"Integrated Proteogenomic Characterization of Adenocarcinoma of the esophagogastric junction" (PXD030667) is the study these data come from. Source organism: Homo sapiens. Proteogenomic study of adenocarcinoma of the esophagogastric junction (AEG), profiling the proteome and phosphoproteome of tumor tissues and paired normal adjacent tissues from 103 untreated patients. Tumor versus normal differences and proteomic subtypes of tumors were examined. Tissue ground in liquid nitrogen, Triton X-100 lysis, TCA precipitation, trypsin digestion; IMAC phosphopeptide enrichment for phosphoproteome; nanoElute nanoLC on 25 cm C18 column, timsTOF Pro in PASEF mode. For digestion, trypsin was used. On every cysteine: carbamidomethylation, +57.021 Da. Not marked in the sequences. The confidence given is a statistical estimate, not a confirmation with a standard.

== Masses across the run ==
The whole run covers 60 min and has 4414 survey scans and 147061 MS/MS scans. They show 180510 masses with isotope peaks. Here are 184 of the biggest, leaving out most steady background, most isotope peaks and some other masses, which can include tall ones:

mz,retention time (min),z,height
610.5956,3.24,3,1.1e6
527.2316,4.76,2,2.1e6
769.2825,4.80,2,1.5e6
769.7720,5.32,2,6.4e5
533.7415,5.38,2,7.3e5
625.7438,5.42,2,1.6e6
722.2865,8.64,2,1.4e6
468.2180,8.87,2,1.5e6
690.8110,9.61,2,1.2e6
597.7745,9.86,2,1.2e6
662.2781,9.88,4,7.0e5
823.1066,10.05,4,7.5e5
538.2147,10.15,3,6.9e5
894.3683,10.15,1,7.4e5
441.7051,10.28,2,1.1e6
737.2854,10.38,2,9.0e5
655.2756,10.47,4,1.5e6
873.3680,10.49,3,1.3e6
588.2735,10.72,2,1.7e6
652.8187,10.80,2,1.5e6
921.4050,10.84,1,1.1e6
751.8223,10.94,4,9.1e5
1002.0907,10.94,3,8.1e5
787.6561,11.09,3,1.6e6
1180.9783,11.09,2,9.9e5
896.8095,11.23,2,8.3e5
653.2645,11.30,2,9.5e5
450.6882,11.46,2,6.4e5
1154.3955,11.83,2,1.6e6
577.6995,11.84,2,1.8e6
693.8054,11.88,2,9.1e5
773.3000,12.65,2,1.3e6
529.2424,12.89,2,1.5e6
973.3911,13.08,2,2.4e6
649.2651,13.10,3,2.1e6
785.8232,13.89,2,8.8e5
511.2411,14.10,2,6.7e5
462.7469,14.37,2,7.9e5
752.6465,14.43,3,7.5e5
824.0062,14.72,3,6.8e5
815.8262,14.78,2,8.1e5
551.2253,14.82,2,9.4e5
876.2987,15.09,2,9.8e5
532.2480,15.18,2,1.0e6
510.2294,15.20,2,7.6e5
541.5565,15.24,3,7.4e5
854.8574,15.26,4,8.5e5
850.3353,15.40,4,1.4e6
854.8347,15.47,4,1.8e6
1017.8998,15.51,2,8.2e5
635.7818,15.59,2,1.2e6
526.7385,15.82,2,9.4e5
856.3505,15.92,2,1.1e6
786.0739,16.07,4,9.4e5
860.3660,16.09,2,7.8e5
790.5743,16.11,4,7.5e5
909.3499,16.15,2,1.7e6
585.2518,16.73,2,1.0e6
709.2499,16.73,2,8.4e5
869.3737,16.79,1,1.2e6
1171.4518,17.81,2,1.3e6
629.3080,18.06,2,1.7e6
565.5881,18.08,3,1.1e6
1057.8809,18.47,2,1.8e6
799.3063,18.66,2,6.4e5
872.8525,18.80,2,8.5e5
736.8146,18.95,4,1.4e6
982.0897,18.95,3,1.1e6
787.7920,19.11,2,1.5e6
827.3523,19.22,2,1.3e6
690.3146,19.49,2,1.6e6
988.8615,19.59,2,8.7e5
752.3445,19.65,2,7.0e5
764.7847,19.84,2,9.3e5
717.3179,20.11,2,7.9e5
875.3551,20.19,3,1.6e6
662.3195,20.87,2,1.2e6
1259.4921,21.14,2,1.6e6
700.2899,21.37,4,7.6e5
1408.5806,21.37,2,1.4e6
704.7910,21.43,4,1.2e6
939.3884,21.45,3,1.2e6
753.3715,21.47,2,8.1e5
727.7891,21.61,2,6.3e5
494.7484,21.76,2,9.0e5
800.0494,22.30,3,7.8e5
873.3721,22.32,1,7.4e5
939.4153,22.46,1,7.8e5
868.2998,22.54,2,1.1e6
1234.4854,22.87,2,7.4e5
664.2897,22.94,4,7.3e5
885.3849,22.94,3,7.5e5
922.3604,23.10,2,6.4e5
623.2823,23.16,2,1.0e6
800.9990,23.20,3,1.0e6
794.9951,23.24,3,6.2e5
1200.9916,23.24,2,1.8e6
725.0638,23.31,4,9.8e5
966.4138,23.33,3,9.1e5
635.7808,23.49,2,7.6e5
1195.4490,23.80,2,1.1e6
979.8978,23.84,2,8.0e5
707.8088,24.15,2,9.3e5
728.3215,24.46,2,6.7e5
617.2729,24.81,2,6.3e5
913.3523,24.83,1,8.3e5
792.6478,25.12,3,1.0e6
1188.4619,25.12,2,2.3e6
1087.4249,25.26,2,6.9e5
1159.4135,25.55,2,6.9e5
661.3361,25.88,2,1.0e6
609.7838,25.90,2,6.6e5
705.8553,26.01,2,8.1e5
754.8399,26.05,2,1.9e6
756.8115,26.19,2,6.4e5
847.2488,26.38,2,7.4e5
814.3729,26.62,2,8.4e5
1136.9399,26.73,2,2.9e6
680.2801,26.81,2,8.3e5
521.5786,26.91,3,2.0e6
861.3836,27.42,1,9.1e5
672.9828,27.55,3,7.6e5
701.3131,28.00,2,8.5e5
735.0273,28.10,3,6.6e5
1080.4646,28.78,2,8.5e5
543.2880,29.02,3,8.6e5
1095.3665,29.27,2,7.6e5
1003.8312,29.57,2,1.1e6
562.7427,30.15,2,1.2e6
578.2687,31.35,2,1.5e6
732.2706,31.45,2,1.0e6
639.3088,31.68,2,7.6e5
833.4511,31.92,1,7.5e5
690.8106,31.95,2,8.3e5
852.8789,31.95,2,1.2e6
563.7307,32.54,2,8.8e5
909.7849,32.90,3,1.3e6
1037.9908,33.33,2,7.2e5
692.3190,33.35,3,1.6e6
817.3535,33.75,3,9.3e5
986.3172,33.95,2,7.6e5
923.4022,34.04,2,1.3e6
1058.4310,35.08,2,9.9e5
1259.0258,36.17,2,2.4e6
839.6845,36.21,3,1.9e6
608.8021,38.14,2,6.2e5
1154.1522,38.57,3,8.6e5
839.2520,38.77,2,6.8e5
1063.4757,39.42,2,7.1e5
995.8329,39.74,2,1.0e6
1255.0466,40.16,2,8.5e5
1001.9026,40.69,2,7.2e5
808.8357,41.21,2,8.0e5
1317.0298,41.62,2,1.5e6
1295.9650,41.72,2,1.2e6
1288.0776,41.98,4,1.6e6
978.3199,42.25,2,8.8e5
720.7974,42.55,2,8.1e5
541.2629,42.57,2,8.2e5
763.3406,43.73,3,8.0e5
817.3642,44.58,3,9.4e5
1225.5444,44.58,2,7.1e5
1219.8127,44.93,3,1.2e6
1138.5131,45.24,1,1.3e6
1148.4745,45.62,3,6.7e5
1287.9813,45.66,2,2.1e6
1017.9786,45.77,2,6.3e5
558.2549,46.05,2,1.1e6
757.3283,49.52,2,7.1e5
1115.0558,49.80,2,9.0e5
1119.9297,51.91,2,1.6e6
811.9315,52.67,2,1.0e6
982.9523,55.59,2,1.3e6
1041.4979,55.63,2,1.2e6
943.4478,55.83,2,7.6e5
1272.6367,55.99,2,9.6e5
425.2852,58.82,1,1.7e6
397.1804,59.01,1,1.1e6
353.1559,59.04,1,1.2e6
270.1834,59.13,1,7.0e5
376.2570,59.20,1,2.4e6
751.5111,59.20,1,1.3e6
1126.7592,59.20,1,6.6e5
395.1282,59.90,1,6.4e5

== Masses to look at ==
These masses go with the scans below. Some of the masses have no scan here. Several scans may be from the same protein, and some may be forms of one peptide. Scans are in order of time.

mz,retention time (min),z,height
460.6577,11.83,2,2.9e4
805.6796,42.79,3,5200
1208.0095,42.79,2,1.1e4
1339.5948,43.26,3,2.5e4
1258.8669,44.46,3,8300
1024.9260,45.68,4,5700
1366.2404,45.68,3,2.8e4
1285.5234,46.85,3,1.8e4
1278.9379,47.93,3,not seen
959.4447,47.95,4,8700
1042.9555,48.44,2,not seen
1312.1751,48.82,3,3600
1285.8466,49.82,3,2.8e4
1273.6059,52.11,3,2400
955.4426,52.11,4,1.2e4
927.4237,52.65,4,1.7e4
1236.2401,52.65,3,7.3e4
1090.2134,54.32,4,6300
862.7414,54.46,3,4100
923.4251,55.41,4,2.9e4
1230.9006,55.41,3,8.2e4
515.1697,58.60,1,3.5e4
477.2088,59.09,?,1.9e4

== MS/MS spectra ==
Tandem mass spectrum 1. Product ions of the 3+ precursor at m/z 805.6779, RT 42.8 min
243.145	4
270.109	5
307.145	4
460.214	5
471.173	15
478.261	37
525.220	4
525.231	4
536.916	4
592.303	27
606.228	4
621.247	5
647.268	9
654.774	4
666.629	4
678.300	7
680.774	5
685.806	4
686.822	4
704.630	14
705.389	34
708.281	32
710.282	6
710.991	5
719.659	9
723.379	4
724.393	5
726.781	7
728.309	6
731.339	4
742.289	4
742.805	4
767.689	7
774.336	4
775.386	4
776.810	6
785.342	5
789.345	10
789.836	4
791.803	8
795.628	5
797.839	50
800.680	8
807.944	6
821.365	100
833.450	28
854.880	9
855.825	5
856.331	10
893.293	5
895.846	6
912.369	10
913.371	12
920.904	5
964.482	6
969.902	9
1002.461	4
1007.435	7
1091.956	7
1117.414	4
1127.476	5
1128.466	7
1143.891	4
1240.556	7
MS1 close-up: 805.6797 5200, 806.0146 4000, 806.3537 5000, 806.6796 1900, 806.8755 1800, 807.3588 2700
First choice: RQS(+79.97)QQLPEEDCMQLNPSFK
Confidence in the match: 0.90
Ion assignments: 478.261: y4; 592.303: y5; 705.389: y6; 708.281: b5; 723.379: b6-H3PO4; 742.805: b12-H3PO4 2+; 789.345: y13-NH3 2+; 791.803: b12 2+; 797.839: y13 2+; 821.365: b6; 833.450: y7; 855.825: b13 2+; 912.369: b14 2+; 964.482: y8

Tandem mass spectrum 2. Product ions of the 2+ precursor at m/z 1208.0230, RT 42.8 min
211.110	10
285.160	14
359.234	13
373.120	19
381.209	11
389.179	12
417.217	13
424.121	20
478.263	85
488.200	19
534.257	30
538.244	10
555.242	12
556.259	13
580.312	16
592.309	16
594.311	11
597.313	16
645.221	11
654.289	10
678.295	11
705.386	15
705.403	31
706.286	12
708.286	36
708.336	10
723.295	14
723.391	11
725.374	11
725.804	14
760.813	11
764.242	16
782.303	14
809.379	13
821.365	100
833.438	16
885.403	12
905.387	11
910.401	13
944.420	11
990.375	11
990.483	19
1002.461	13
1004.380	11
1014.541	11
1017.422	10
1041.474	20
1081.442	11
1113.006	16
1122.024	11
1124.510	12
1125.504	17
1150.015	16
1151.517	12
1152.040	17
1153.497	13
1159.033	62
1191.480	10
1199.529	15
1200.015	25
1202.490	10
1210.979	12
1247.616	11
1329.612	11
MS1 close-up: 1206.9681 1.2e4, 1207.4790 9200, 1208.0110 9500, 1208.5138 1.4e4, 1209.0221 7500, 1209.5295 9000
Same neutral mass as scan 1, in a different charge state and at about the same time. The peaks in common include scan 1's b5, b6, y4, y5, y6 and y7.
First choice: RQS(+79.97)QQLPEEDCMQLNPSFK
Confidence in the match: 0.90
Ion assignments: 285.160: b2; 381.209: y3; 424.121: internal QS(+79.97)Q; 478.263: y4; 592.309: y5; 705.386: y6; 708.286: b5; 723.391: b6-H3PO4; 821.365: b6; 833.438: y7; 1124.510: y9; 1159.033: precursor-H3PO4 2+; 1199.529: precursor-NH3 2+

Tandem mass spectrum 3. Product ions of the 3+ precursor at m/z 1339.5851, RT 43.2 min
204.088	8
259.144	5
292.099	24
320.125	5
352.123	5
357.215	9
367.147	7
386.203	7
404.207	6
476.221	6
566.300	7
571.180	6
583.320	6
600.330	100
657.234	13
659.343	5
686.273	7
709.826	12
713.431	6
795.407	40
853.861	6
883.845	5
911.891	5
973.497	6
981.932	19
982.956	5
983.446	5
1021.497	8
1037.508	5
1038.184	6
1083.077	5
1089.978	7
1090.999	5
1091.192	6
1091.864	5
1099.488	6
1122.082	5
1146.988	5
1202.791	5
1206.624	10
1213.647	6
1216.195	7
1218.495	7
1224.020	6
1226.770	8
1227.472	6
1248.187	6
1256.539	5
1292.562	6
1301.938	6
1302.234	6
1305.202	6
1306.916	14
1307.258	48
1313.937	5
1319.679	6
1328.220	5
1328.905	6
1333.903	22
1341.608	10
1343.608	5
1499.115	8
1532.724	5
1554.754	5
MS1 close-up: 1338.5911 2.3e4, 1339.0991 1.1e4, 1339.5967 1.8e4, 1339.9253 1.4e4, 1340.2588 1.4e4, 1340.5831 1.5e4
First choice: LKN(+0.98)GFPHPEPDCNPS(+79.97)EAASEESNSEIEQEIPVEQK
Confidence in the match: 0.60
Also possible: none of these [0.40]
Ion assignments: 357.215: b3; 386.203: y3-H2O; 404.207: y3; 600.330: y5; 713.431: y6; 795.407: b7; 1021.497: b9; 1306.916: precursor-H3PO4 3+; 1307.258: precursor-H3PO4 3+ M+1; 1333.903: precursor-NH3 3+; 1343.608: y24-H3PO4 2+

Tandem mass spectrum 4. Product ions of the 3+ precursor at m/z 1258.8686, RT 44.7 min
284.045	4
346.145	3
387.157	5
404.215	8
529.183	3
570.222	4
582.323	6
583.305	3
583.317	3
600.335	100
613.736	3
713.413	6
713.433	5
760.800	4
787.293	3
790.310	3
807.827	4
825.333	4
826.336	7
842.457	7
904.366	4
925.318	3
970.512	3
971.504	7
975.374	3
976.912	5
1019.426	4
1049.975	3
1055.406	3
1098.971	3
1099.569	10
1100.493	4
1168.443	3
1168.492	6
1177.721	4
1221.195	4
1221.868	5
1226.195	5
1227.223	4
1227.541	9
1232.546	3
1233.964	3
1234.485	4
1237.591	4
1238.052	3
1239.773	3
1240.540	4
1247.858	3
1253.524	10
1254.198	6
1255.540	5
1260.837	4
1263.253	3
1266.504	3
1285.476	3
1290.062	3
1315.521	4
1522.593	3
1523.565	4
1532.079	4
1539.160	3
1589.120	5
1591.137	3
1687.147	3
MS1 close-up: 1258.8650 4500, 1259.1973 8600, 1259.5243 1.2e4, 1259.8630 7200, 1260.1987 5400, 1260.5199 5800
First choice: NGFPHPEPDCNPSEAASEESNS(+79.97)EIEQEIPVEQK
Confidence in the match: 0.50
Also possible: NGFPHPEPDCNPSEAASEES(+79.97)NSEIEQEIPVEQK [0.35]; NGFPHPEPDCNPSEAAS(+79.97)EESNSEIEQEIPVEQK [0.05]
Ion assignments (best match): 404.215: y3; 582.323: y5-H2O; 583.305: y5-NH3; 600.335: y5; 713.413: y6; 825.333: b15 2+; 842.457: y7; 904.366: b17 2+; 970.512: y8; 1019.426: y17-NH3 2+; 1049.975: y19-H3PO4 2+; 1098.971: y19 2+; 1099.569: y9; 1168.443: b22-H3PO4 2+; 1226.195: precursor-H3PO4 3+; 1255.540: y22 2+; 1522.593: b27-H2O 2+; 1539.160: b28-H3PO4 2+

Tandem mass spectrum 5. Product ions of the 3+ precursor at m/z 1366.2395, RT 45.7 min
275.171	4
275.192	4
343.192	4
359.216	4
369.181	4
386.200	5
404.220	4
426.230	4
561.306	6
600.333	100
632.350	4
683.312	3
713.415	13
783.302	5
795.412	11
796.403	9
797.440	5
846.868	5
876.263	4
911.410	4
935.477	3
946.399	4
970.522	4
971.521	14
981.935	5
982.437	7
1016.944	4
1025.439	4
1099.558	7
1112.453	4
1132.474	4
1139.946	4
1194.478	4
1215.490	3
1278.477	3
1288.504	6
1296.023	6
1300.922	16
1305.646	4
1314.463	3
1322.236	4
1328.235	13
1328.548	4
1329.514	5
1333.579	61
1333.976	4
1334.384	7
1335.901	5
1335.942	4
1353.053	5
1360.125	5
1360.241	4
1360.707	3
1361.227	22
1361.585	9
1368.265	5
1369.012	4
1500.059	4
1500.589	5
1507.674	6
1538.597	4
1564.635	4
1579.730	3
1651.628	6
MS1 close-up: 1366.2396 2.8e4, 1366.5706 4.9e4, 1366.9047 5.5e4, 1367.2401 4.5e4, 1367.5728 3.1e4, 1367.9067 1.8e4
First choice: LKN(+0.98)GFPHPEPDCNPS(+79.97)EAASEES(+79.97)NSEIEQEIPVEQK
Confidence in the match: 0.90
Ion assignments: 275.171: y2; 386.200: y3-H2O; 404.220: y3; 561.306: b5; 600.333: y5; 713.415: y6; 795.412: b7; 846.868: y14-NH3 2+; 970.522: y8; 1099.558: y9; 1194.478: b21 2+; 1328.548: y34 3+; 1329.514: b24-H3PO4 2+; 1333.579: precursor-H3PO4 3+; 1360.241: precursor-H2O 3+; 1507.674: b13; 1538.597: y26 2+; 1651.628: y28 2+

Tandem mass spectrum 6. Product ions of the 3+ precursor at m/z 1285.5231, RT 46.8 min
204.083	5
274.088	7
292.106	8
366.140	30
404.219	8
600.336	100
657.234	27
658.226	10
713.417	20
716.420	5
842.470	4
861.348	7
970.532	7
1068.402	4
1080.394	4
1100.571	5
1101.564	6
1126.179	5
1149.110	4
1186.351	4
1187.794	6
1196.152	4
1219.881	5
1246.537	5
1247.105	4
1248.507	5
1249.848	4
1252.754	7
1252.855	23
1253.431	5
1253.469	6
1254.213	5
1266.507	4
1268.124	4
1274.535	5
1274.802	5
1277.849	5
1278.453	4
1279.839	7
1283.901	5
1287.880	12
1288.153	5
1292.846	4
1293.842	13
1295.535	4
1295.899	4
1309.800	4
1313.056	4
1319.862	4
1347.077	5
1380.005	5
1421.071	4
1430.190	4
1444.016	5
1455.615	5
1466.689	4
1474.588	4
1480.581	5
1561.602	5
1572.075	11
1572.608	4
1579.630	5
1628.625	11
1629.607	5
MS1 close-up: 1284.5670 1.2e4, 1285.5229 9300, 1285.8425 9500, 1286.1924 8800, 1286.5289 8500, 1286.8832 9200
First choice: NGFPHPEPDCNPSEAASEES(+79.97)NS(+79.97)EIEQEIPVEQK
Confidence in the match: 0.10
Also possible: NGFPHPEPDCNPSEAAS(+79.97)EESNS(+79.97)EIEQEIPVEQK [0.10]; NGFPHPEPDCNPS(+79.97)EAASEESNS(+79.97)EIEQEIPVEQK [0.10]; NGFPHPEPDCNPSEAAS(+79.97)EES(+79.97)NSEIEQEIPVEQK [0.10]; none of these [0.60]
Ion assignments (best match): 404.219: y3; 600.336: y5; 713.417: y6; 842.470: y7; 970.532: y8; 1246.537: y22-H3PO4 2+; 1248.507: b11-NH3; 1252.855: precursor-H3PO4 3+; 1279.839: precursor-NH3 3+; 1295.535: y22 2+; 1561.602: b14-NH3

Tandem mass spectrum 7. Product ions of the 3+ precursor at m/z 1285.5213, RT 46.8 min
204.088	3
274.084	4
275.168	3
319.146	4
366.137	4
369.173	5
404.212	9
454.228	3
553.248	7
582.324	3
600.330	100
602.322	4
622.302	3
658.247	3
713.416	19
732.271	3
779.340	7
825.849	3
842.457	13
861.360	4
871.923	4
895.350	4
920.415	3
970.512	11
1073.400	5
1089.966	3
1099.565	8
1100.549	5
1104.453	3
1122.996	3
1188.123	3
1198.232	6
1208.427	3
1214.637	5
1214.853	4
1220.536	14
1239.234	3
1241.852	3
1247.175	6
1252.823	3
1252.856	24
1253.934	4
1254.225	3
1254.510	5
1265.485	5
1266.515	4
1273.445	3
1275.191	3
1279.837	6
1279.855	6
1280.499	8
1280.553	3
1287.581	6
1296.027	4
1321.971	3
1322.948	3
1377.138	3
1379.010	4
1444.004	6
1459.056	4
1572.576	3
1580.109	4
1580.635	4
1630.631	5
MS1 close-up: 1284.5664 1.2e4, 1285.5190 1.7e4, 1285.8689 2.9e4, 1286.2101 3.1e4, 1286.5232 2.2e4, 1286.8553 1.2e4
First choice: NGFPHPEPDCNPSEAAS(+79.97)EESNS(+79.97)EIEQEIPVEQK
Confidence in the match: 0.30
Also possible: NGFPHPEPDCNPS(+79.97)EAASEESNS(+79.97)EIEQEIPVEQK [0.20]; NGFPHPEPDCNPSEAAS(+79.97)EES(+79.97)NSEIEQEIPVEQK [0.15]; NGFPHPEPDCNPSEAASEES(+79.97)NS(+79.97)EIEQEIPVEQK [0.15]; none of these [0.20]
Ion assignments (best match): 275.168: y2; 404.212: y3; 454.228: internal PVEQ; 553.248: b5; 582.324: y5-H2O; 600.330: y5; 713.416: y6; 779.340: b7; 842.457: y7; 895.350: b17-H3PO4 2+; 970.512: y8; 1073.400: b19 2+; 1089.966: y19-H3PO4 2+; 1099.565: y9; 1208.427: b22-H3PO4 2+; 1252.856: precursor-H3PO4 3+; 1265.485: b11; 1279.837: precursor-NH3 3+; 1321.971: b23 2+

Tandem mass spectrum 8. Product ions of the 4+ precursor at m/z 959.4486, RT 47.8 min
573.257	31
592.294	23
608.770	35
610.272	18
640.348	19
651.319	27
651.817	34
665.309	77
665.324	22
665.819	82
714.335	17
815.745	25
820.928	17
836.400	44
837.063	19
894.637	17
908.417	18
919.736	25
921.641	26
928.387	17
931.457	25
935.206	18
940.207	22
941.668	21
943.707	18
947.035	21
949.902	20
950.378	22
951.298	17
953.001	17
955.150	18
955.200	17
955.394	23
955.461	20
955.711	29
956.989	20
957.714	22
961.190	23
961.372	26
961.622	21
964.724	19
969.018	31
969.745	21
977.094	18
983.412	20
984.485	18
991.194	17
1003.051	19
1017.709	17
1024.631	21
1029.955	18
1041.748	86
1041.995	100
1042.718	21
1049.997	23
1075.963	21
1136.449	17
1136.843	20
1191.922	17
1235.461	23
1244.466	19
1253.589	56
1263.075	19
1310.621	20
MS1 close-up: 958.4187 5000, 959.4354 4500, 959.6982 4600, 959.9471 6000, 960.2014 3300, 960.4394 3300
First choice: KHNLFEDNM(+15.99)ALPSESVSSLTDLKPPTGSNQAS(+79.97)PAR
Confidence in the match: 0.55
Also possible: none of these [0.45]
Ion assignments: 573.257: b9 2+; 608.770: b10 2+; 640.348: b5; 665.324: b11 2+; 950.378: y9-NH3; 955.200: precursor-NH3 4+; 1049.997: b19-NH3 2+; 1253.589: y24 2+

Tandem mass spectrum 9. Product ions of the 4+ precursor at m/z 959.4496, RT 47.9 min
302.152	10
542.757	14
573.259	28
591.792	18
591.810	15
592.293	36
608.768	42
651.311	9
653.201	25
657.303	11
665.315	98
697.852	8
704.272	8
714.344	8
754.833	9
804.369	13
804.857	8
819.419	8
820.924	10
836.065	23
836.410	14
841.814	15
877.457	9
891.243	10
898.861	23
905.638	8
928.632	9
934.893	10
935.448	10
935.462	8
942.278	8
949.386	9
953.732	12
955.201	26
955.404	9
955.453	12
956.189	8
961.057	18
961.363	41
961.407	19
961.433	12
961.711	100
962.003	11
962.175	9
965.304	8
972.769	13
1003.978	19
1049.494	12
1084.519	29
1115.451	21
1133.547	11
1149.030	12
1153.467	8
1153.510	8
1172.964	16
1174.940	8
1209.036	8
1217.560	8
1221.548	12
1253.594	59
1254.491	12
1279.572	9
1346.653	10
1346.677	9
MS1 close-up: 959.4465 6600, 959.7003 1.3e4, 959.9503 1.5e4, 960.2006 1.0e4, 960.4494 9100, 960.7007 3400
First choice: KHNLFEDNM(+15.99)ALPSESVSSLTDLKPPTGSNQAS(+79.97)PAR
Confidence in the match: 0.55
Also possible: none of these [0.45]
Ion assignments: 573.259: b9 2+; 608.768: b10 2+; 665.315: b11 2+; 836.065: y24 3+; 949.386: y9-H2O; 955.201: precursor-NH3 4+; 955.453: precursor-NH3 4+ M+1; 1003.978: y19 2+; 1049.494: b19-H2O 2+; 1253.594: y24 2+

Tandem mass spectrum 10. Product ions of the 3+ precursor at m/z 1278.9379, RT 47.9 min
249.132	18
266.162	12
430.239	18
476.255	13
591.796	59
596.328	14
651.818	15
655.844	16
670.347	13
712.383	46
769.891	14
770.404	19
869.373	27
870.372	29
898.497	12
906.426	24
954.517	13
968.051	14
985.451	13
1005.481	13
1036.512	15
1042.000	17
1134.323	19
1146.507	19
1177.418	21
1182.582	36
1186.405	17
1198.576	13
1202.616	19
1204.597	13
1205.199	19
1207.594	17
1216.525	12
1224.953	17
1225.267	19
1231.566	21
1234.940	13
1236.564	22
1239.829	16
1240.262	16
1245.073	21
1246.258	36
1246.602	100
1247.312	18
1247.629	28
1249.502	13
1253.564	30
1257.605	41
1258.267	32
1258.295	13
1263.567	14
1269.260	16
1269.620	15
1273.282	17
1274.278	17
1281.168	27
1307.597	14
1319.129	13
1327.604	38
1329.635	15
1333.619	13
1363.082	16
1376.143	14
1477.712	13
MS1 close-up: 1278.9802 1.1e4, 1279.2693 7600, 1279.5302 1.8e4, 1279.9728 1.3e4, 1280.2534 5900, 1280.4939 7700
First choice: KHNLFEDNM(+15.99)ALPS(+79.97)ESVSSLTDLKPPTGSNQASPAR
Confidence in the match: 0.15
Also possible: KHNLFEDNM(+15.99)ALPSESVSS(+79.97)LTDLKPPTGSNQASPAR [0.15]; KHNLFEDNM(+15.99)ALPSES(+79.97)VSSLTDLKPPTGSNQASPAR [0.15]; KHNLFEDNM(+15.99)ALPSESVS(+79.97)SLTDLKPPTGSNQASPAR [0.15]; none of these [0.40]
Ion assignments (best match): 249.132: b2-NH3; 266.162: b2; 430.239: y4; 476.255: b4-NH3; 591.796: y12 2+; 655.844: y13 2+; 712.383: y14 2+; 769.891: y15 2+; 1182.582: y12; 1204.597: y24-H3PO4 2+; 1216.525: b10; 1245.073: y24-NH3 2+; 1246.258: precursor-H3PO4 3+; 1246.602: precursor-H3PO4 3+ M+1; 1257.605: precursor-CH4SO 3+; 1273.282: precursor-NH3 3+; 1329.635: b11

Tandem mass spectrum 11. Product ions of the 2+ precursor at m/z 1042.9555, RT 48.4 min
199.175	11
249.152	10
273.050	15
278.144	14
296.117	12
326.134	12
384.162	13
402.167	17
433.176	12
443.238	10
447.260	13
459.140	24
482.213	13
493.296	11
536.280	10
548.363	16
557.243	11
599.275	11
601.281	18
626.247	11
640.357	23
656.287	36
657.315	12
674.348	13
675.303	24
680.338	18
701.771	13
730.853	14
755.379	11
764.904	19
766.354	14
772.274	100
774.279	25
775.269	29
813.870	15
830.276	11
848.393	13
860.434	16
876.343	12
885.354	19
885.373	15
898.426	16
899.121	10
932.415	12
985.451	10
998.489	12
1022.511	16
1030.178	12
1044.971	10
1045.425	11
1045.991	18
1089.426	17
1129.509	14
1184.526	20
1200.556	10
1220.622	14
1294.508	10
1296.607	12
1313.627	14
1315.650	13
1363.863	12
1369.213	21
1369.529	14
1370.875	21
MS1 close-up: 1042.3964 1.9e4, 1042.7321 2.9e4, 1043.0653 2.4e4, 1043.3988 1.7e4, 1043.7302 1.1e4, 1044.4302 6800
First choice: KHNLFEDNMALPSES(+79.97)VSS
Confidence in the match: 0.50
Also possible: KHNLFEDNMALPSESVS(+79.97)S [0.15]; none of these [0.35]
Ion assignments (best match): 459.140: y4; 493.296: b4; 640.357: b5; 657.315: b11 2+; 772.274: y7; 813.870: b14 2+; 848.393: b15-H3PO4 2+; 885.354: y8; 1129.509: b9; 1200.556: b10; 1296.607: b11-NH3; 1313.627: b11

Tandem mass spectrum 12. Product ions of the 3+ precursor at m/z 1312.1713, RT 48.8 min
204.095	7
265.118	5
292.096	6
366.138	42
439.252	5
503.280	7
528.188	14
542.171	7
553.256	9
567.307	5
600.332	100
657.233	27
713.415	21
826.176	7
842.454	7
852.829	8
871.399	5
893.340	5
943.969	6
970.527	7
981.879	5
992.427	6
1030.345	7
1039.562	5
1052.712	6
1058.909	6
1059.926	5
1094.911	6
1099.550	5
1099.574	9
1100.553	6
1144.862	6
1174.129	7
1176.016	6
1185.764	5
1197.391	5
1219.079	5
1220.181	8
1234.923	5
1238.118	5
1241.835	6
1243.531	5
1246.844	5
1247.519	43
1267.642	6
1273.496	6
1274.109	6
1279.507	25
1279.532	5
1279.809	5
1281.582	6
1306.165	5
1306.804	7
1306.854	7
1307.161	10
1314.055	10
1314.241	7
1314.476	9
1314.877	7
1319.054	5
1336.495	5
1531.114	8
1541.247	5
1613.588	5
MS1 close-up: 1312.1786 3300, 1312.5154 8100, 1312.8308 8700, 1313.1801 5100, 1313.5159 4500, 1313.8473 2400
First choice: NGFPHPEPDCNPSEAAS(+79.97)EES(+79.97)NS(+79.97)EIEQEIPVEQK
Confidence in the match: 0.25
Also possible: NGFPHPEPDCNPS(+79.97)EAASEES(+79.97)NS(+79.97)EIEQEIPVEQK [0.20]; NGFPHPEPDCNPS(+79.97)EAAS(+79.97)EESNS(+79.97)EIEQEIPVEQK [0.20]; NGFPHPEPDCNPS(+79.97)EAAS(+79.97)EES(+79.97)NSEIEQEIPVEQK [0.15]; none of these [0.20]
Ion assignments (best match): 439.252: internal EIPV; 503.280: y4; 553.256: b5; 600.332: y5; 713.415: y6; 842.454: y7; 970.527: y8; 1058.909: y17-H3PO4 2+; 1099.574: y9; 1279.507: precursor-H3PO4 3+; 1306.165: precursor-H2O 3+

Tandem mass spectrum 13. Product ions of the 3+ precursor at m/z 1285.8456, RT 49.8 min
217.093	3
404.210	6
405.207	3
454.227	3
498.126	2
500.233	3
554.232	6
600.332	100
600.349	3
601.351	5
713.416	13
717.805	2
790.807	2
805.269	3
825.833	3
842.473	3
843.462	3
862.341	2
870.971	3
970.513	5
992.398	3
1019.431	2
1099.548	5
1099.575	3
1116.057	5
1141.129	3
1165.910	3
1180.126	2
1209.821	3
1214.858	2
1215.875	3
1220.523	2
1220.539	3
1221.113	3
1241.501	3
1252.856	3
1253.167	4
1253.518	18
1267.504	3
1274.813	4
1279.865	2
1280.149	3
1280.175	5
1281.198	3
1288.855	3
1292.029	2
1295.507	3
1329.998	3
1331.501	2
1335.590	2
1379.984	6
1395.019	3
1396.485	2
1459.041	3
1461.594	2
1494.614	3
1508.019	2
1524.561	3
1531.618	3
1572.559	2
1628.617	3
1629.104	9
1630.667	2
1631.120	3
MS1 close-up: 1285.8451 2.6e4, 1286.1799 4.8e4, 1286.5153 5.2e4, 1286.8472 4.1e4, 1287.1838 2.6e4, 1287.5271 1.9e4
Compared with scan 5, this peptide measures about 241.18 Da lighter. Shared peaks include scan 5's y3, y5, y6, y8 and y9. Shifted by that mass: that scan's b7 to 554.232 (b5 here).
First choice: N(+0.98)GFPHPEPDCNPS(+79.97)EAASEESNS(+79.97)EIEQEIPVEQK
Confidence in the match: 0.90
Ion assignments: 404.210: y3; 454.227: internal PVEQ; 500.233: internal EIEQ; 554.232: b5; 600.332: y5; 713.416: y6; 842.473: y7; 970.513: y8; 992.398: b9; 1019.431: y17-NH3 2+; 1099.575: y9; 1165.910: b21-NH3 2+; 1253.167: precursor-H3PO4 3+; 1279.865: precursor-H2O 3+; 1280.175: precursor-NH3 3+; 1295.507: y22 2+; 1329.998: b24-H3PO4 2+; 1628.617: b28 2+

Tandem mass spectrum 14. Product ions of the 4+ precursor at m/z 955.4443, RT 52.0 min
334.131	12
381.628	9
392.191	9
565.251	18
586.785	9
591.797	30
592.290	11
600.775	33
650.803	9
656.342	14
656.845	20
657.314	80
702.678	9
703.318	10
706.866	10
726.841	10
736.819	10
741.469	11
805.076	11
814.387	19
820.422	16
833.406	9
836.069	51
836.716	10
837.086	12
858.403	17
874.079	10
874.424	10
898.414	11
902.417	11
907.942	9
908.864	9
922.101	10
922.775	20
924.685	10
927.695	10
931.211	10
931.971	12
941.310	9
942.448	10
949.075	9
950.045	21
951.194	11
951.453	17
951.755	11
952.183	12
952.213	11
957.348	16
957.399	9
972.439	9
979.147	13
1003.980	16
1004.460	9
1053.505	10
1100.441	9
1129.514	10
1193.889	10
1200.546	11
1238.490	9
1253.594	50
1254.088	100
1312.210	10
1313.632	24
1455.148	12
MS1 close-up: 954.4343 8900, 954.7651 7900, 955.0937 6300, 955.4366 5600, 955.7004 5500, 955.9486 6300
First choice: KHNLFEDNMALPSESVSS(+79.97)LTDLKPPTGSNQASPAR
Confidence in the match: 0.20
Also possible: KHNLFEDNMALPSESVS(+79.97)SLTDLKPPTGSNQASPAR [0.20]; KHNLFEDNMALPSESVSSLTDLKPPTGSNQAS(+79.97)PAR [0.10]; none of these [0.50]
Ion assignments (best match): 565.251: b9 2+; 591.797: y12 2+; 600.775: b10 2+; 657.314: b11 2+; 702.678: y20 3+; 820.422: y16 2+; 836.069: y24 3+; 898.414: b16-NH3 2+; 951.194: precursor-NH3 4+; 951.453: y18-H2O 2+; 979.147: y28 3+; 1003.980: y19 2+; 1053.505: y20 2+; 1129.514: b9; 1200.546: b10; 1253.594: y24 2+; 1254.088: y24 2+ M+1; 1313.632: b11

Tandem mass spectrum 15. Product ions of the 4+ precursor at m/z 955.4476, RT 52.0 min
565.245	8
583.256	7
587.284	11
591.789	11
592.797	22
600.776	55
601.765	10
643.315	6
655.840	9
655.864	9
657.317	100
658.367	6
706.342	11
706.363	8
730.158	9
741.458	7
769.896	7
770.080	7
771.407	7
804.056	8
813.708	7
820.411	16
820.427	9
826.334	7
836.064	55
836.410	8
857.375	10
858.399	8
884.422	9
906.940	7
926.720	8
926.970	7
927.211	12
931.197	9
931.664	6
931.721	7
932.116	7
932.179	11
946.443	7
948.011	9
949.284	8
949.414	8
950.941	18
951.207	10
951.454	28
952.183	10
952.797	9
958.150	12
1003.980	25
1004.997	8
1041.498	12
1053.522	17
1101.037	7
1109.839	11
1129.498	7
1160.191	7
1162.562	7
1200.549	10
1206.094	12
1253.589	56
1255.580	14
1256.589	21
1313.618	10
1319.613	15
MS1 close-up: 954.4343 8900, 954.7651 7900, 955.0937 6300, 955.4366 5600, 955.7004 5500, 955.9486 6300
First choice: KHNLFEDNMALPSESVS(+79.97)SLTDLKPPTGSNQASPAR
Confidence in the match: 0.30
Also possible: KHNLFEDNMALPSESVSSLTDLKPPTGSNQAS(+79.97)PAR [0.25]; KHNLFEDNMALPSESVSS(+79.97)LTDLKPPTGSNQASPAR [0.25]; none of these [0.20]
Ion assignments (best match): 591.789: y12 2+; 600.776: b10 2+; 655.840: y13 2+; 657.317: b11 2+; 769.896: y15 2+; 820.427: y16 2+; 836.064: y24 3+; 884.422: b7; 906.940: b16 2+; 950.941: precursor-H2O 4+; 951.207: precursor-NH3 4+; 951.454: precursor-NH3 4+ M+1; 1003.980: y19 2+; 1041.498: b19-H3PO4 2+; 1053.522: y20 2+; 1129.498: b9; 1200.549: b10; 1206.094: b22-H3PO4 2+; 1253.589: y24 2+; 1313.618: b11

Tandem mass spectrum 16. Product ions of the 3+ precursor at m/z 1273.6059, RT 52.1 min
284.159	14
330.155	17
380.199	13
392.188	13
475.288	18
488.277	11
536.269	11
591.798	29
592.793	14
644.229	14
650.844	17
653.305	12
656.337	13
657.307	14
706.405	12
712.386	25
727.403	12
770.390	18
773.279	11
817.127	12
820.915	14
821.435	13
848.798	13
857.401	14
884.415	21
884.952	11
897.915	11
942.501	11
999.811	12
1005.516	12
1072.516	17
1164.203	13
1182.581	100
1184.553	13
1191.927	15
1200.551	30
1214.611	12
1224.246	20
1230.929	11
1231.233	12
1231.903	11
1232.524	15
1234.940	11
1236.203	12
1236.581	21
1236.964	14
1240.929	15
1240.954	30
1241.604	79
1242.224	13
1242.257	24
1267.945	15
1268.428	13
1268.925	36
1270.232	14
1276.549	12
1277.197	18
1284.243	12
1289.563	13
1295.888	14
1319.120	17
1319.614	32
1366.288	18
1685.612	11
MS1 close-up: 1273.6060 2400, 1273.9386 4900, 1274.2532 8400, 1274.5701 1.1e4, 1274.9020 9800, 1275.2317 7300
First choice: KHNLFEDNMALPSESVSS(+79.97)LTDLKPPTGSNQASPAR
Confidence in the match: 0.20
Also possible: KHNLFEDNMALPS(+79.97)ESVSSLTDLKPPTGSNQASPAR [0.15]; KHNLFEDNMALPSESVS(+79.97)SLTDLKPPTGSNQASPAR [0.10]; KHNLFEDNMALPSES(+79.97)VSSLTDLKPPTGSNQASPAR [0.10]; none of these [0.45]
Ion assignments (best match): 380.199: b3; 591.798: y12 2+; 657.307: b11 2+; 712.386: y14 2+; 857.401: b15 2+; 884.415: b7; 897.915: b16-H2O 2+; 1182.581: y12; 1200.551: b10; 1240.954: precursor-H3PO4 3+; 1267.945: precursor-NH3 3+; 1319.120: b23 2+; 1319.614: b23 2+ M+1

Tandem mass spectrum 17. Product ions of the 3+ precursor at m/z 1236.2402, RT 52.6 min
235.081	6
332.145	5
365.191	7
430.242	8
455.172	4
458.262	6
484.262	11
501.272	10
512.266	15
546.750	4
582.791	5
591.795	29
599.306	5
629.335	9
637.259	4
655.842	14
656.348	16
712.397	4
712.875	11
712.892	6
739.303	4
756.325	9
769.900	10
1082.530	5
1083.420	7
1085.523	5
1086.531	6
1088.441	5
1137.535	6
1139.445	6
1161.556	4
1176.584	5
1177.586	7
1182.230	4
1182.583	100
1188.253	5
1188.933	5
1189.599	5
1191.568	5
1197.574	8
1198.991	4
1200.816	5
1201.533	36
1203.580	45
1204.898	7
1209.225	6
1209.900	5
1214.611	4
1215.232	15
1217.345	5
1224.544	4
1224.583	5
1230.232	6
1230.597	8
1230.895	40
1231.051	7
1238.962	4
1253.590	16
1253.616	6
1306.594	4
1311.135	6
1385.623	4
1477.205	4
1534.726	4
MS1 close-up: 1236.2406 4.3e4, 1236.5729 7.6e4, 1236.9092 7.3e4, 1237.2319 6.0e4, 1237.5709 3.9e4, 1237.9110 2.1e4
First choice: HNLFEDNM(+15.99)ALPSES(+79.97)VSSLTDLKPPTGSNQASPAR
Confidence in the match: 0.25
Also possible: HNLFEDNM(+15.99)ALPSESVS(+79.97)SLTDLKPPTGSNQASPAR [0.25]; HNLFEDNM(+15.99)ALPSESVSS(+79.97)LTDLKPPTGSNQASPAR [0.20]; HNLFEDNM(+15.99)ALPSESVSSLT(+79.97)DLKPPTGSNQASPAR [0.10]; none of these [0.20]
Ion assignments (best match): 235.081: b2-NH3; 365.191: b3; 430.242: y4; 458.262: internal TDLK; 484.262: a4; 501.272: y5; 512.266: b4; 582.791: y12-H2O 2+; 591.795: y12 2+; 629.335: y6; 655.842: y13 2+; 656.348: y13 2+ M+1; 712.397: y14 2+; 712.892: y14 2+ M+1; 739.303: b6-NH3; 756.325: b6; 769.900: y15 2+; 1085.523: y11; 1088.441: b9; 1137.535: b10-CH4SO; 1161.556: y22 2+; 1182.583: y12; 1201.533: b10; 1203.580: precursor-H3PO4 3+; 1230.232: precursor-H2O 3+; 1253.590: y24 2+; 1311.135: b24-H3PO4 2+; 1385.623: b12

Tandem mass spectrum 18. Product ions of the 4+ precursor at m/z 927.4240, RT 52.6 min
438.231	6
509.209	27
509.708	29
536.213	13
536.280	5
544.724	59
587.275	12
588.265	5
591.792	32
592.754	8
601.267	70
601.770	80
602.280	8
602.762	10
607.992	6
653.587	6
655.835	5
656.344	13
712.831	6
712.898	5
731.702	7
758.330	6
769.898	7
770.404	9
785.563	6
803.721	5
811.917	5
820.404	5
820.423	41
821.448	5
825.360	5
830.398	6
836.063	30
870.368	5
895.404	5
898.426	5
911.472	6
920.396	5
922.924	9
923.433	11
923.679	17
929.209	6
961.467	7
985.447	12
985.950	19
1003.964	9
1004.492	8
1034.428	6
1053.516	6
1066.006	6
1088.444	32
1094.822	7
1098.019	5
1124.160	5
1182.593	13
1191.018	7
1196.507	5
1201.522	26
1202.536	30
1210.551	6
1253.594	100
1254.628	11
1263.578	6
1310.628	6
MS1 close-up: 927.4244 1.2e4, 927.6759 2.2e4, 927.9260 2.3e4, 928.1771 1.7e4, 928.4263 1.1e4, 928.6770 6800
First choice: HNLFEDNM(+15.99)ALPSESVSS(+79.97)LTDLKPPTGSNQASPAR
Confidence in the match: 0.55
Also possible: HNLFEDNM(+15.99)ALPSESVS(+79.97)SLTDLKPPTGSNQASPAR [0.25]; HNLFEDNM(+15.99)ALPSES(+79.97)VSSLTDLKPPTGSNQASPAR [0.10]; none of these [0.10]
Ion assignments (best match): 509.209: b8 2+; 509.708: b8 2+ M+1; 536.213: b9-NH3 2+; 544.724: b9 2+; 591.792: y12 2+; 592.754: b10-NH3 2+; 601.267: b10 2+; 601.770: b10 2+ M+1; 655.835: y13 2+; 731.702: y21 3+; 769.898: y15 2+; 770.404: y15 2+ M+1; 803.721: y23 3+; 811.917: y16-NH3 2+; 820.423: y16 2+; 830.398: y8; 836.063: y24 3+; 870.368: b7; 911.472: y18-H3PO4 2+; 922.924: precursor-H2O 4+; 985.447: b18-H3PO4 2+; 985.950: b18-H3PO4 2+ M+1; 1003.964: y19 2+; 1034.428: b18 2+; 1053.516: y20 2+; 1088.444: b9; 1182.593: y12; 1201.522: b10; 1202.536: b10 M+1; 1253.594: y24 2+

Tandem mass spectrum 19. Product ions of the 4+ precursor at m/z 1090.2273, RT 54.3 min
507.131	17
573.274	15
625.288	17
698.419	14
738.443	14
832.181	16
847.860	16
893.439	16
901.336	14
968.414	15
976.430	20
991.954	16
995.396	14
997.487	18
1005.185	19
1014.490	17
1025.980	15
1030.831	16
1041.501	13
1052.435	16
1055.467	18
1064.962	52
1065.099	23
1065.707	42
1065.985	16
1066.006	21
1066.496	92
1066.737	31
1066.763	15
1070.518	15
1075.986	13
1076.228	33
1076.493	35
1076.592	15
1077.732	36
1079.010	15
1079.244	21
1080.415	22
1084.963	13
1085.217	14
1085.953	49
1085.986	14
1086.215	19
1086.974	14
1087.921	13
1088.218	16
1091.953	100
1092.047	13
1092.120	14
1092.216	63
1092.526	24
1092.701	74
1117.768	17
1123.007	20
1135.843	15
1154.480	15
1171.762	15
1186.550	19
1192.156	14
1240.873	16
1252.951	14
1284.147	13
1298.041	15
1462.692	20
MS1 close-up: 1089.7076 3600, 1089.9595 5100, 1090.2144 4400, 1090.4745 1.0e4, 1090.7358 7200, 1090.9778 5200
First choice: no peptide assigned

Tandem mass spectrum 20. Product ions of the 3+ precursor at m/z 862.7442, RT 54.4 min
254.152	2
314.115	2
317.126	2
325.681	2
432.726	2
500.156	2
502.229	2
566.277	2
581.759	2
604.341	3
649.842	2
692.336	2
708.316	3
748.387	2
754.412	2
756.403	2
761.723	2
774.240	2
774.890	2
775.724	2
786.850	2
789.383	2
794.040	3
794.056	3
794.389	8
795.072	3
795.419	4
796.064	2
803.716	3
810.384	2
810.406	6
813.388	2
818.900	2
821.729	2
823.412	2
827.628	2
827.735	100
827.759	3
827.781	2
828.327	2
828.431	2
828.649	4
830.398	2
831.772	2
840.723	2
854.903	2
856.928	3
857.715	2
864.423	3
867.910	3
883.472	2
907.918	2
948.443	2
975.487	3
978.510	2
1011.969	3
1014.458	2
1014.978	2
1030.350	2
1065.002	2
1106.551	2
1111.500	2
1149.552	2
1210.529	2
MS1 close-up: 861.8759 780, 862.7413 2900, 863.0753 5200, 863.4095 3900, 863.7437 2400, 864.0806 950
First choice: unknown

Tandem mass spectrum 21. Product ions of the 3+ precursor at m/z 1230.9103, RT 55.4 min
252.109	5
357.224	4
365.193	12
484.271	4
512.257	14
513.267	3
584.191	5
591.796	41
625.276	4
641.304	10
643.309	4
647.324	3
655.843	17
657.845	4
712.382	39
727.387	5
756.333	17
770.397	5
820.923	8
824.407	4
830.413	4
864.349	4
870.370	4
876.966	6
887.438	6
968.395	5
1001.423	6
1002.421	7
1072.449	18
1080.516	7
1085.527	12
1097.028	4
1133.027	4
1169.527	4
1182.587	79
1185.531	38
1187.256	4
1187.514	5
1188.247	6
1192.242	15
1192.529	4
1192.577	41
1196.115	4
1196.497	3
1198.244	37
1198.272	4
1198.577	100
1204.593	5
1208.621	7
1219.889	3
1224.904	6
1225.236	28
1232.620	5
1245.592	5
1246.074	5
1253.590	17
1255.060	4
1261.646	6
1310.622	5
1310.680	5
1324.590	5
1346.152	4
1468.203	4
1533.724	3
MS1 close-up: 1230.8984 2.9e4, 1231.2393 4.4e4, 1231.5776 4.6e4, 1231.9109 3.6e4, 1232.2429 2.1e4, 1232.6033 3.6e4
First choice: HNLFEDNMALPSES(+79.97)VSSLTDLKPPTGSNQASPAR
Confidence in the match: 0.40
Also possible: HNLFEDNMALPSESVSS(+79.97)LTDLKPPTGSNQASPAR [0.25]; HNLFEDNMALPSESVS(+79.97)SLTDLKPPTGSNQASPAR [0.25]; HNLFEDNMALPS(+79.97)ESVSSLTDLKPPTGSNQASPAR [0.05]
Ion assignments (best match): 252.109: b2; 365.193: b3; 512.257: b4; 591.796: y12 2+; 641.304: b5; 647.324: y13-NH3 2+; 655.843: y13 2+; 712.382: y14 2+; 756.333: b6; 830.413: y8; 870.370: b7; 876.966: y17 2+; 887.438: y9; 1001.423: b8; 1072.449: b9; 1085.527: y11; 1097.028: y21 2+; 1182.587: y12; 1185.531: b10; 1198.244: precursor-H3PO4 3+; 1198.577: precursor-H3PO4 3+ M+1; 1204.593: y24-H3PO4 2+; 1224.904: precursor-H2O 3+; 1225.236: precursor-NH3 3+; 1246.074: b22-H2O 2+; 1253.590: y24 2+; 1255.060: b22 2+; 1310.680: y13; 1468.203: y28 2+

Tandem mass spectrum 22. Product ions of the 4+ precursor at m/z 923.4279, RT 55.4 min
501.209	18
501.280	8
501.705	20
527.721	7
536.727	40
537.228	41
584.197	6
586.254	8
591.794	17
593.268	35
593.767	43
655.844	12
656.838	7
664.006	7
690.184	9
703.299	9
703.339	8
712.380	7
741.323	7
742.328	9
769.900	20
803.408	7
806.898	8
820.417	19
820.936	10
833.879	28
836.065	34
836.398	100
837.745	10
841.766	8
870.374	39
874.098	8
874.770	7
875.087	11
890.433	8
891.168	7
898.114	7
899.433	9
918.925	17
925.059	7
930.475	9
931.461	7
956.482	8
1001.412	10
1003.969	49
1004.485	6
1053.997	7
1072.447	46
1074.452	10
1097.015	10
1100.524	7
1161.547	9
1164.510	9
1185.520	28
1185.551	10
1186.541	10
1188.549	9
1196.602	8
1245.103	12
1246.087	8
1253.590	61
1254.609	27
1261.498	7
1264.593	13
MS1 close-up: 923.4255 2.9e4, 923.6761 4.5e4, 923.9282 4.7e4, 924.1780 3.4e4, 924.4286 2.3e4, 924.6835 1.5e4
First choice: HNLFEDNMALPSES(+79.97)VSSLTDLKPPTGSNQASPAR
Confidence in the match: 0.35
Also possible: HNLFEDNMALPSESVSS(+79.97)LTDLKPPTGSNQASPAR [0.25]; HNLFEDNMALPSESVS(+79.97)SLTDLKPPTGSNQASPAR [0.20]; HNLFEDNMALPS(+79.97)ESVSSLTDLKPPTGSNQASPAR [0.05]
Ion assignments (best match): 501.209: b8 2+; 501.280: y5; 527.721: b9-H2O 2+; 536.727: b9 2+; 537.228: b9 2+ M+1; 591.794: y12 2+; 593.268: b10 2+; 593.767: b10 2+ M+1; 655.844: y13 2+; 712.380: y14 2+; 741.323: b13-NH3 2+; 769.900: y15 2+; 820.417: y16 2+; 833.879: b15-H3PO4 2+; 836.065: y24 3+; 870.374: b7; 918.925: precursor-H2O 4+; 1001.412: b8; 1072.447: b9; 1097.015: y21 2+; 1161.547: y22 2+; 1185.551: b10; 1253.590: y24 2+; 1254.609: b23-H3PO4 2+; 1264.593: b11-H2O

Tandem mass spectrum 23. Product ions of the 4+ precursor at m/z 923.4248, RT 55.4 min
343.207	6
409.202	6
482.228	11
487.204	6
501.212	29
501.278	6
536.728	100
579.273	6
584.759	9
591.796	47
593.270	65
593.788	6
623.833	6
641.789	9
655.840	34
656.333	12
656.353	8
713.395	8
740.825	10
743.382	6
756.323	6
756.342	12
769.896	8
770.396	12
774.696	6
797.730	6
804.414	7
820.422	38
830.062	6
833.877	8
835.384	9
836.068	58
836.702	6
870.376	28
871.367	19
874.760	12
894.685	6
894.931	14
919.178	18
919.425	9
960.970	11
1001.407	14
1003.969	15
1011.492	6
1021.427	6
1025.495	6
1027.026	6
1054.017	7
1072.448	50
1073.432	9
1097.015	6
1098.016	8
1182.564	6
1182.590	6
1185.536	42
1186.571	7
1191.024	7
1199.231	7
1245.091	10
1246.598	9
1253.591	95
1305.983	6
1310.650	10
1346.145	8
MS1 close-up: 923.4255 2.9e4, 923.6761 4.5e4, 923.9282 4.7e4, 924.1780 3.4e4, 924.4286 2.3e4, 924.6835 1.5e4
First choice: HNLFEDNMALPSESVS(+79.97)SLTDLKPPTGSNQASPAR
Confidence in the match: 0.35
Also possible: HNLFEDNMALPSES(+79.97)VSSLTDLKPPTGSNQASPAR [0.25]; HNLFEDNMALPSESVSS(+79.97)LTDLKPPTGSNQASPAR [0.20]; HNLFEDNMALPS(+79.97)ESVSSLTDLKPPTGSNQASPAR [0.10]
Ion assignments (best match): 343.207: y3; 501.212: b8 2+; 501.278: y5; 536.728: b9 2+; 584.759: b10-NH3 2+; 591.796: y12 2+; 593.270: b10 2+; 641.789: b11 2+; 655.840: y13 2+; 740.825: b13-H2O 2+; 743.382: y7; 756.323: b6; 769.896: y15 2+; 770.396: y15 2+ M+1; 774.696: y22 3+; 820.422: y16 2+; 833.877: b15-H2O 2+; 836.068: y24 3+; 870.376: b7; 919.178: precursor-NH3 4+; 919.425: precursor-NH3 4+ M+1; 1001.407: b8; 1003.969: y19 2+; 1072.448: b9; 1097.015: y21 2+; 1182.590: y12; 1185.536: b10; 1191.024: b21 2+; 1245.091: y24-NH3 2+; 1253.591: y24 2+

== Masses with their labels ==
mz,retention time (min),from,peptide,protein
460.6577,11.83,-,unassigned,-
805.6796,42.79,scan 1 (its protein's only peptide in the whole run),RQS(+79.97)QQLPEEDCMQLNPSFK,PLPP7 (rests on one peptide)
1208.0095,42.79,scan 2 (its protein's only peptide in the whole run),RQS(+79.97)QQLPEEDCMQLNPSFK,PLPP7 (rests on one peptide)
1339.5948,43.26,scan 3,LKN(+0.98)GFPHPEPDCNPS(+79.97)EAASEESNSEIEQEIPVEQK (uncertain),"DDX21, if the peptide is right"
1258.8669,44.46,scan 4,NGFPHPEPDCNPSEAASEESNS(+79.97)EIEQEIPVEQK (site uncertain),DDX21
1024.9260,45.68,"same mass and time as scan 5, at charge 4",LKN(+0.98)GFPHPEPDCNPS(+79.97)EAASEES(+79.97)NSEIEQEIPVEQK,DDX21
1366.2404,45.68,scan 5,LKN(+0.98)GFPHPEPDCNPS(+79.97)EAASEES(+79.97)NSEIEQEIPVEQK,DDX21
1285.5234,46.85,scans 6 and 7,NGFPHPEPDCNPSEAAS(+79.97)EESNS(+79.97)EIEQEIPVEQK (site uncertain),DDX21
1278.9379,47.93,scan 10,KHNLFEDNM(+15.99)ALPS(+79.97)ESVSSLTDLKPPTGSNQASPAR (only a guess),"NIBAN1, if the peptide is right"
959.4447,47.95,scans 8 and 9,KHNLFEDNM(+15.99)ALPSESVSSLTDLKPPTGSNQAS(+79.97)PAR (uncertain),"NIBAN1, if the peptide is right"
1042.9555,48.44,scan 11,KHNLFEDNMALPSES(+79.97)VSS (uncertain),"NIBAN1, if the peptide is right"
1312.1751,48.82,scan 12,NGFPHPEPDCNPSEAAS(+79.97)EES(+79.97)NS(+79.97)EIEQEIPVEQK (only a guess),"DDX21, if the peptide is right"
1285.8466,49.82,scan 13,N(+0.98)GFPHPEPDCNPS(+79.97)EAASEESNS(+79.97)EIEQEIPVEQK,DDX21
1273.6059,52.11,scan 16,KHNLFEDNMALPSESVSS(+79.97)LTDLKPPTGSNQASPAR (only a guess),"NIBAN1, if the peptide is right"
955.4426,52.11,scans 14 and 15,KHNLFEDNMALPSESVS(+79.97)SLTDLKPPTGSNQASPAR (only a guess),"NIBAN1, if the peptide is right"
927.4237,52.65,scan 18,HNLFEDNM(+15.99)ALPSESVSS(+79.97)LTDLKPPTGSNQASPAR (site uncertain),NIBAN1
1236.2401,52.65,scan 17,HNLFEDNM(+15.99)ALPSES(+79.97)VSSLTDLKPPTGSNQASPAR (site uncertain),NIBAN1
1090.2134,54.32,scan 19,unassigned,-
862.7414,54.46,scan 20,unassigned,-
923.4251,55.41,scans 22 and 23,HNLFEDNMALPSESVS(+79.97)SLTDLKPPTGSNQASPAR (site uncertain),NIBAN1
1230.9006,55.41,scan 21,HNLFEDNMALPSES(+79.97)VSSLTDLKPPTGSNQASPAR (site uncertain),NIBAN1
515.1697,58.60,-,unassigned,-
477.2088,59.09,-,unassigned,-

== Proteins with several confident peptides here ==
- Scans 4, 5, 7 and 13: 2 peptides of Nucleolar RNA helicase 2 (DDX21, Q9NR30). These scans cover residues 150-184 of its 783 residues. Scans 3, 6 and 12 may belong here too.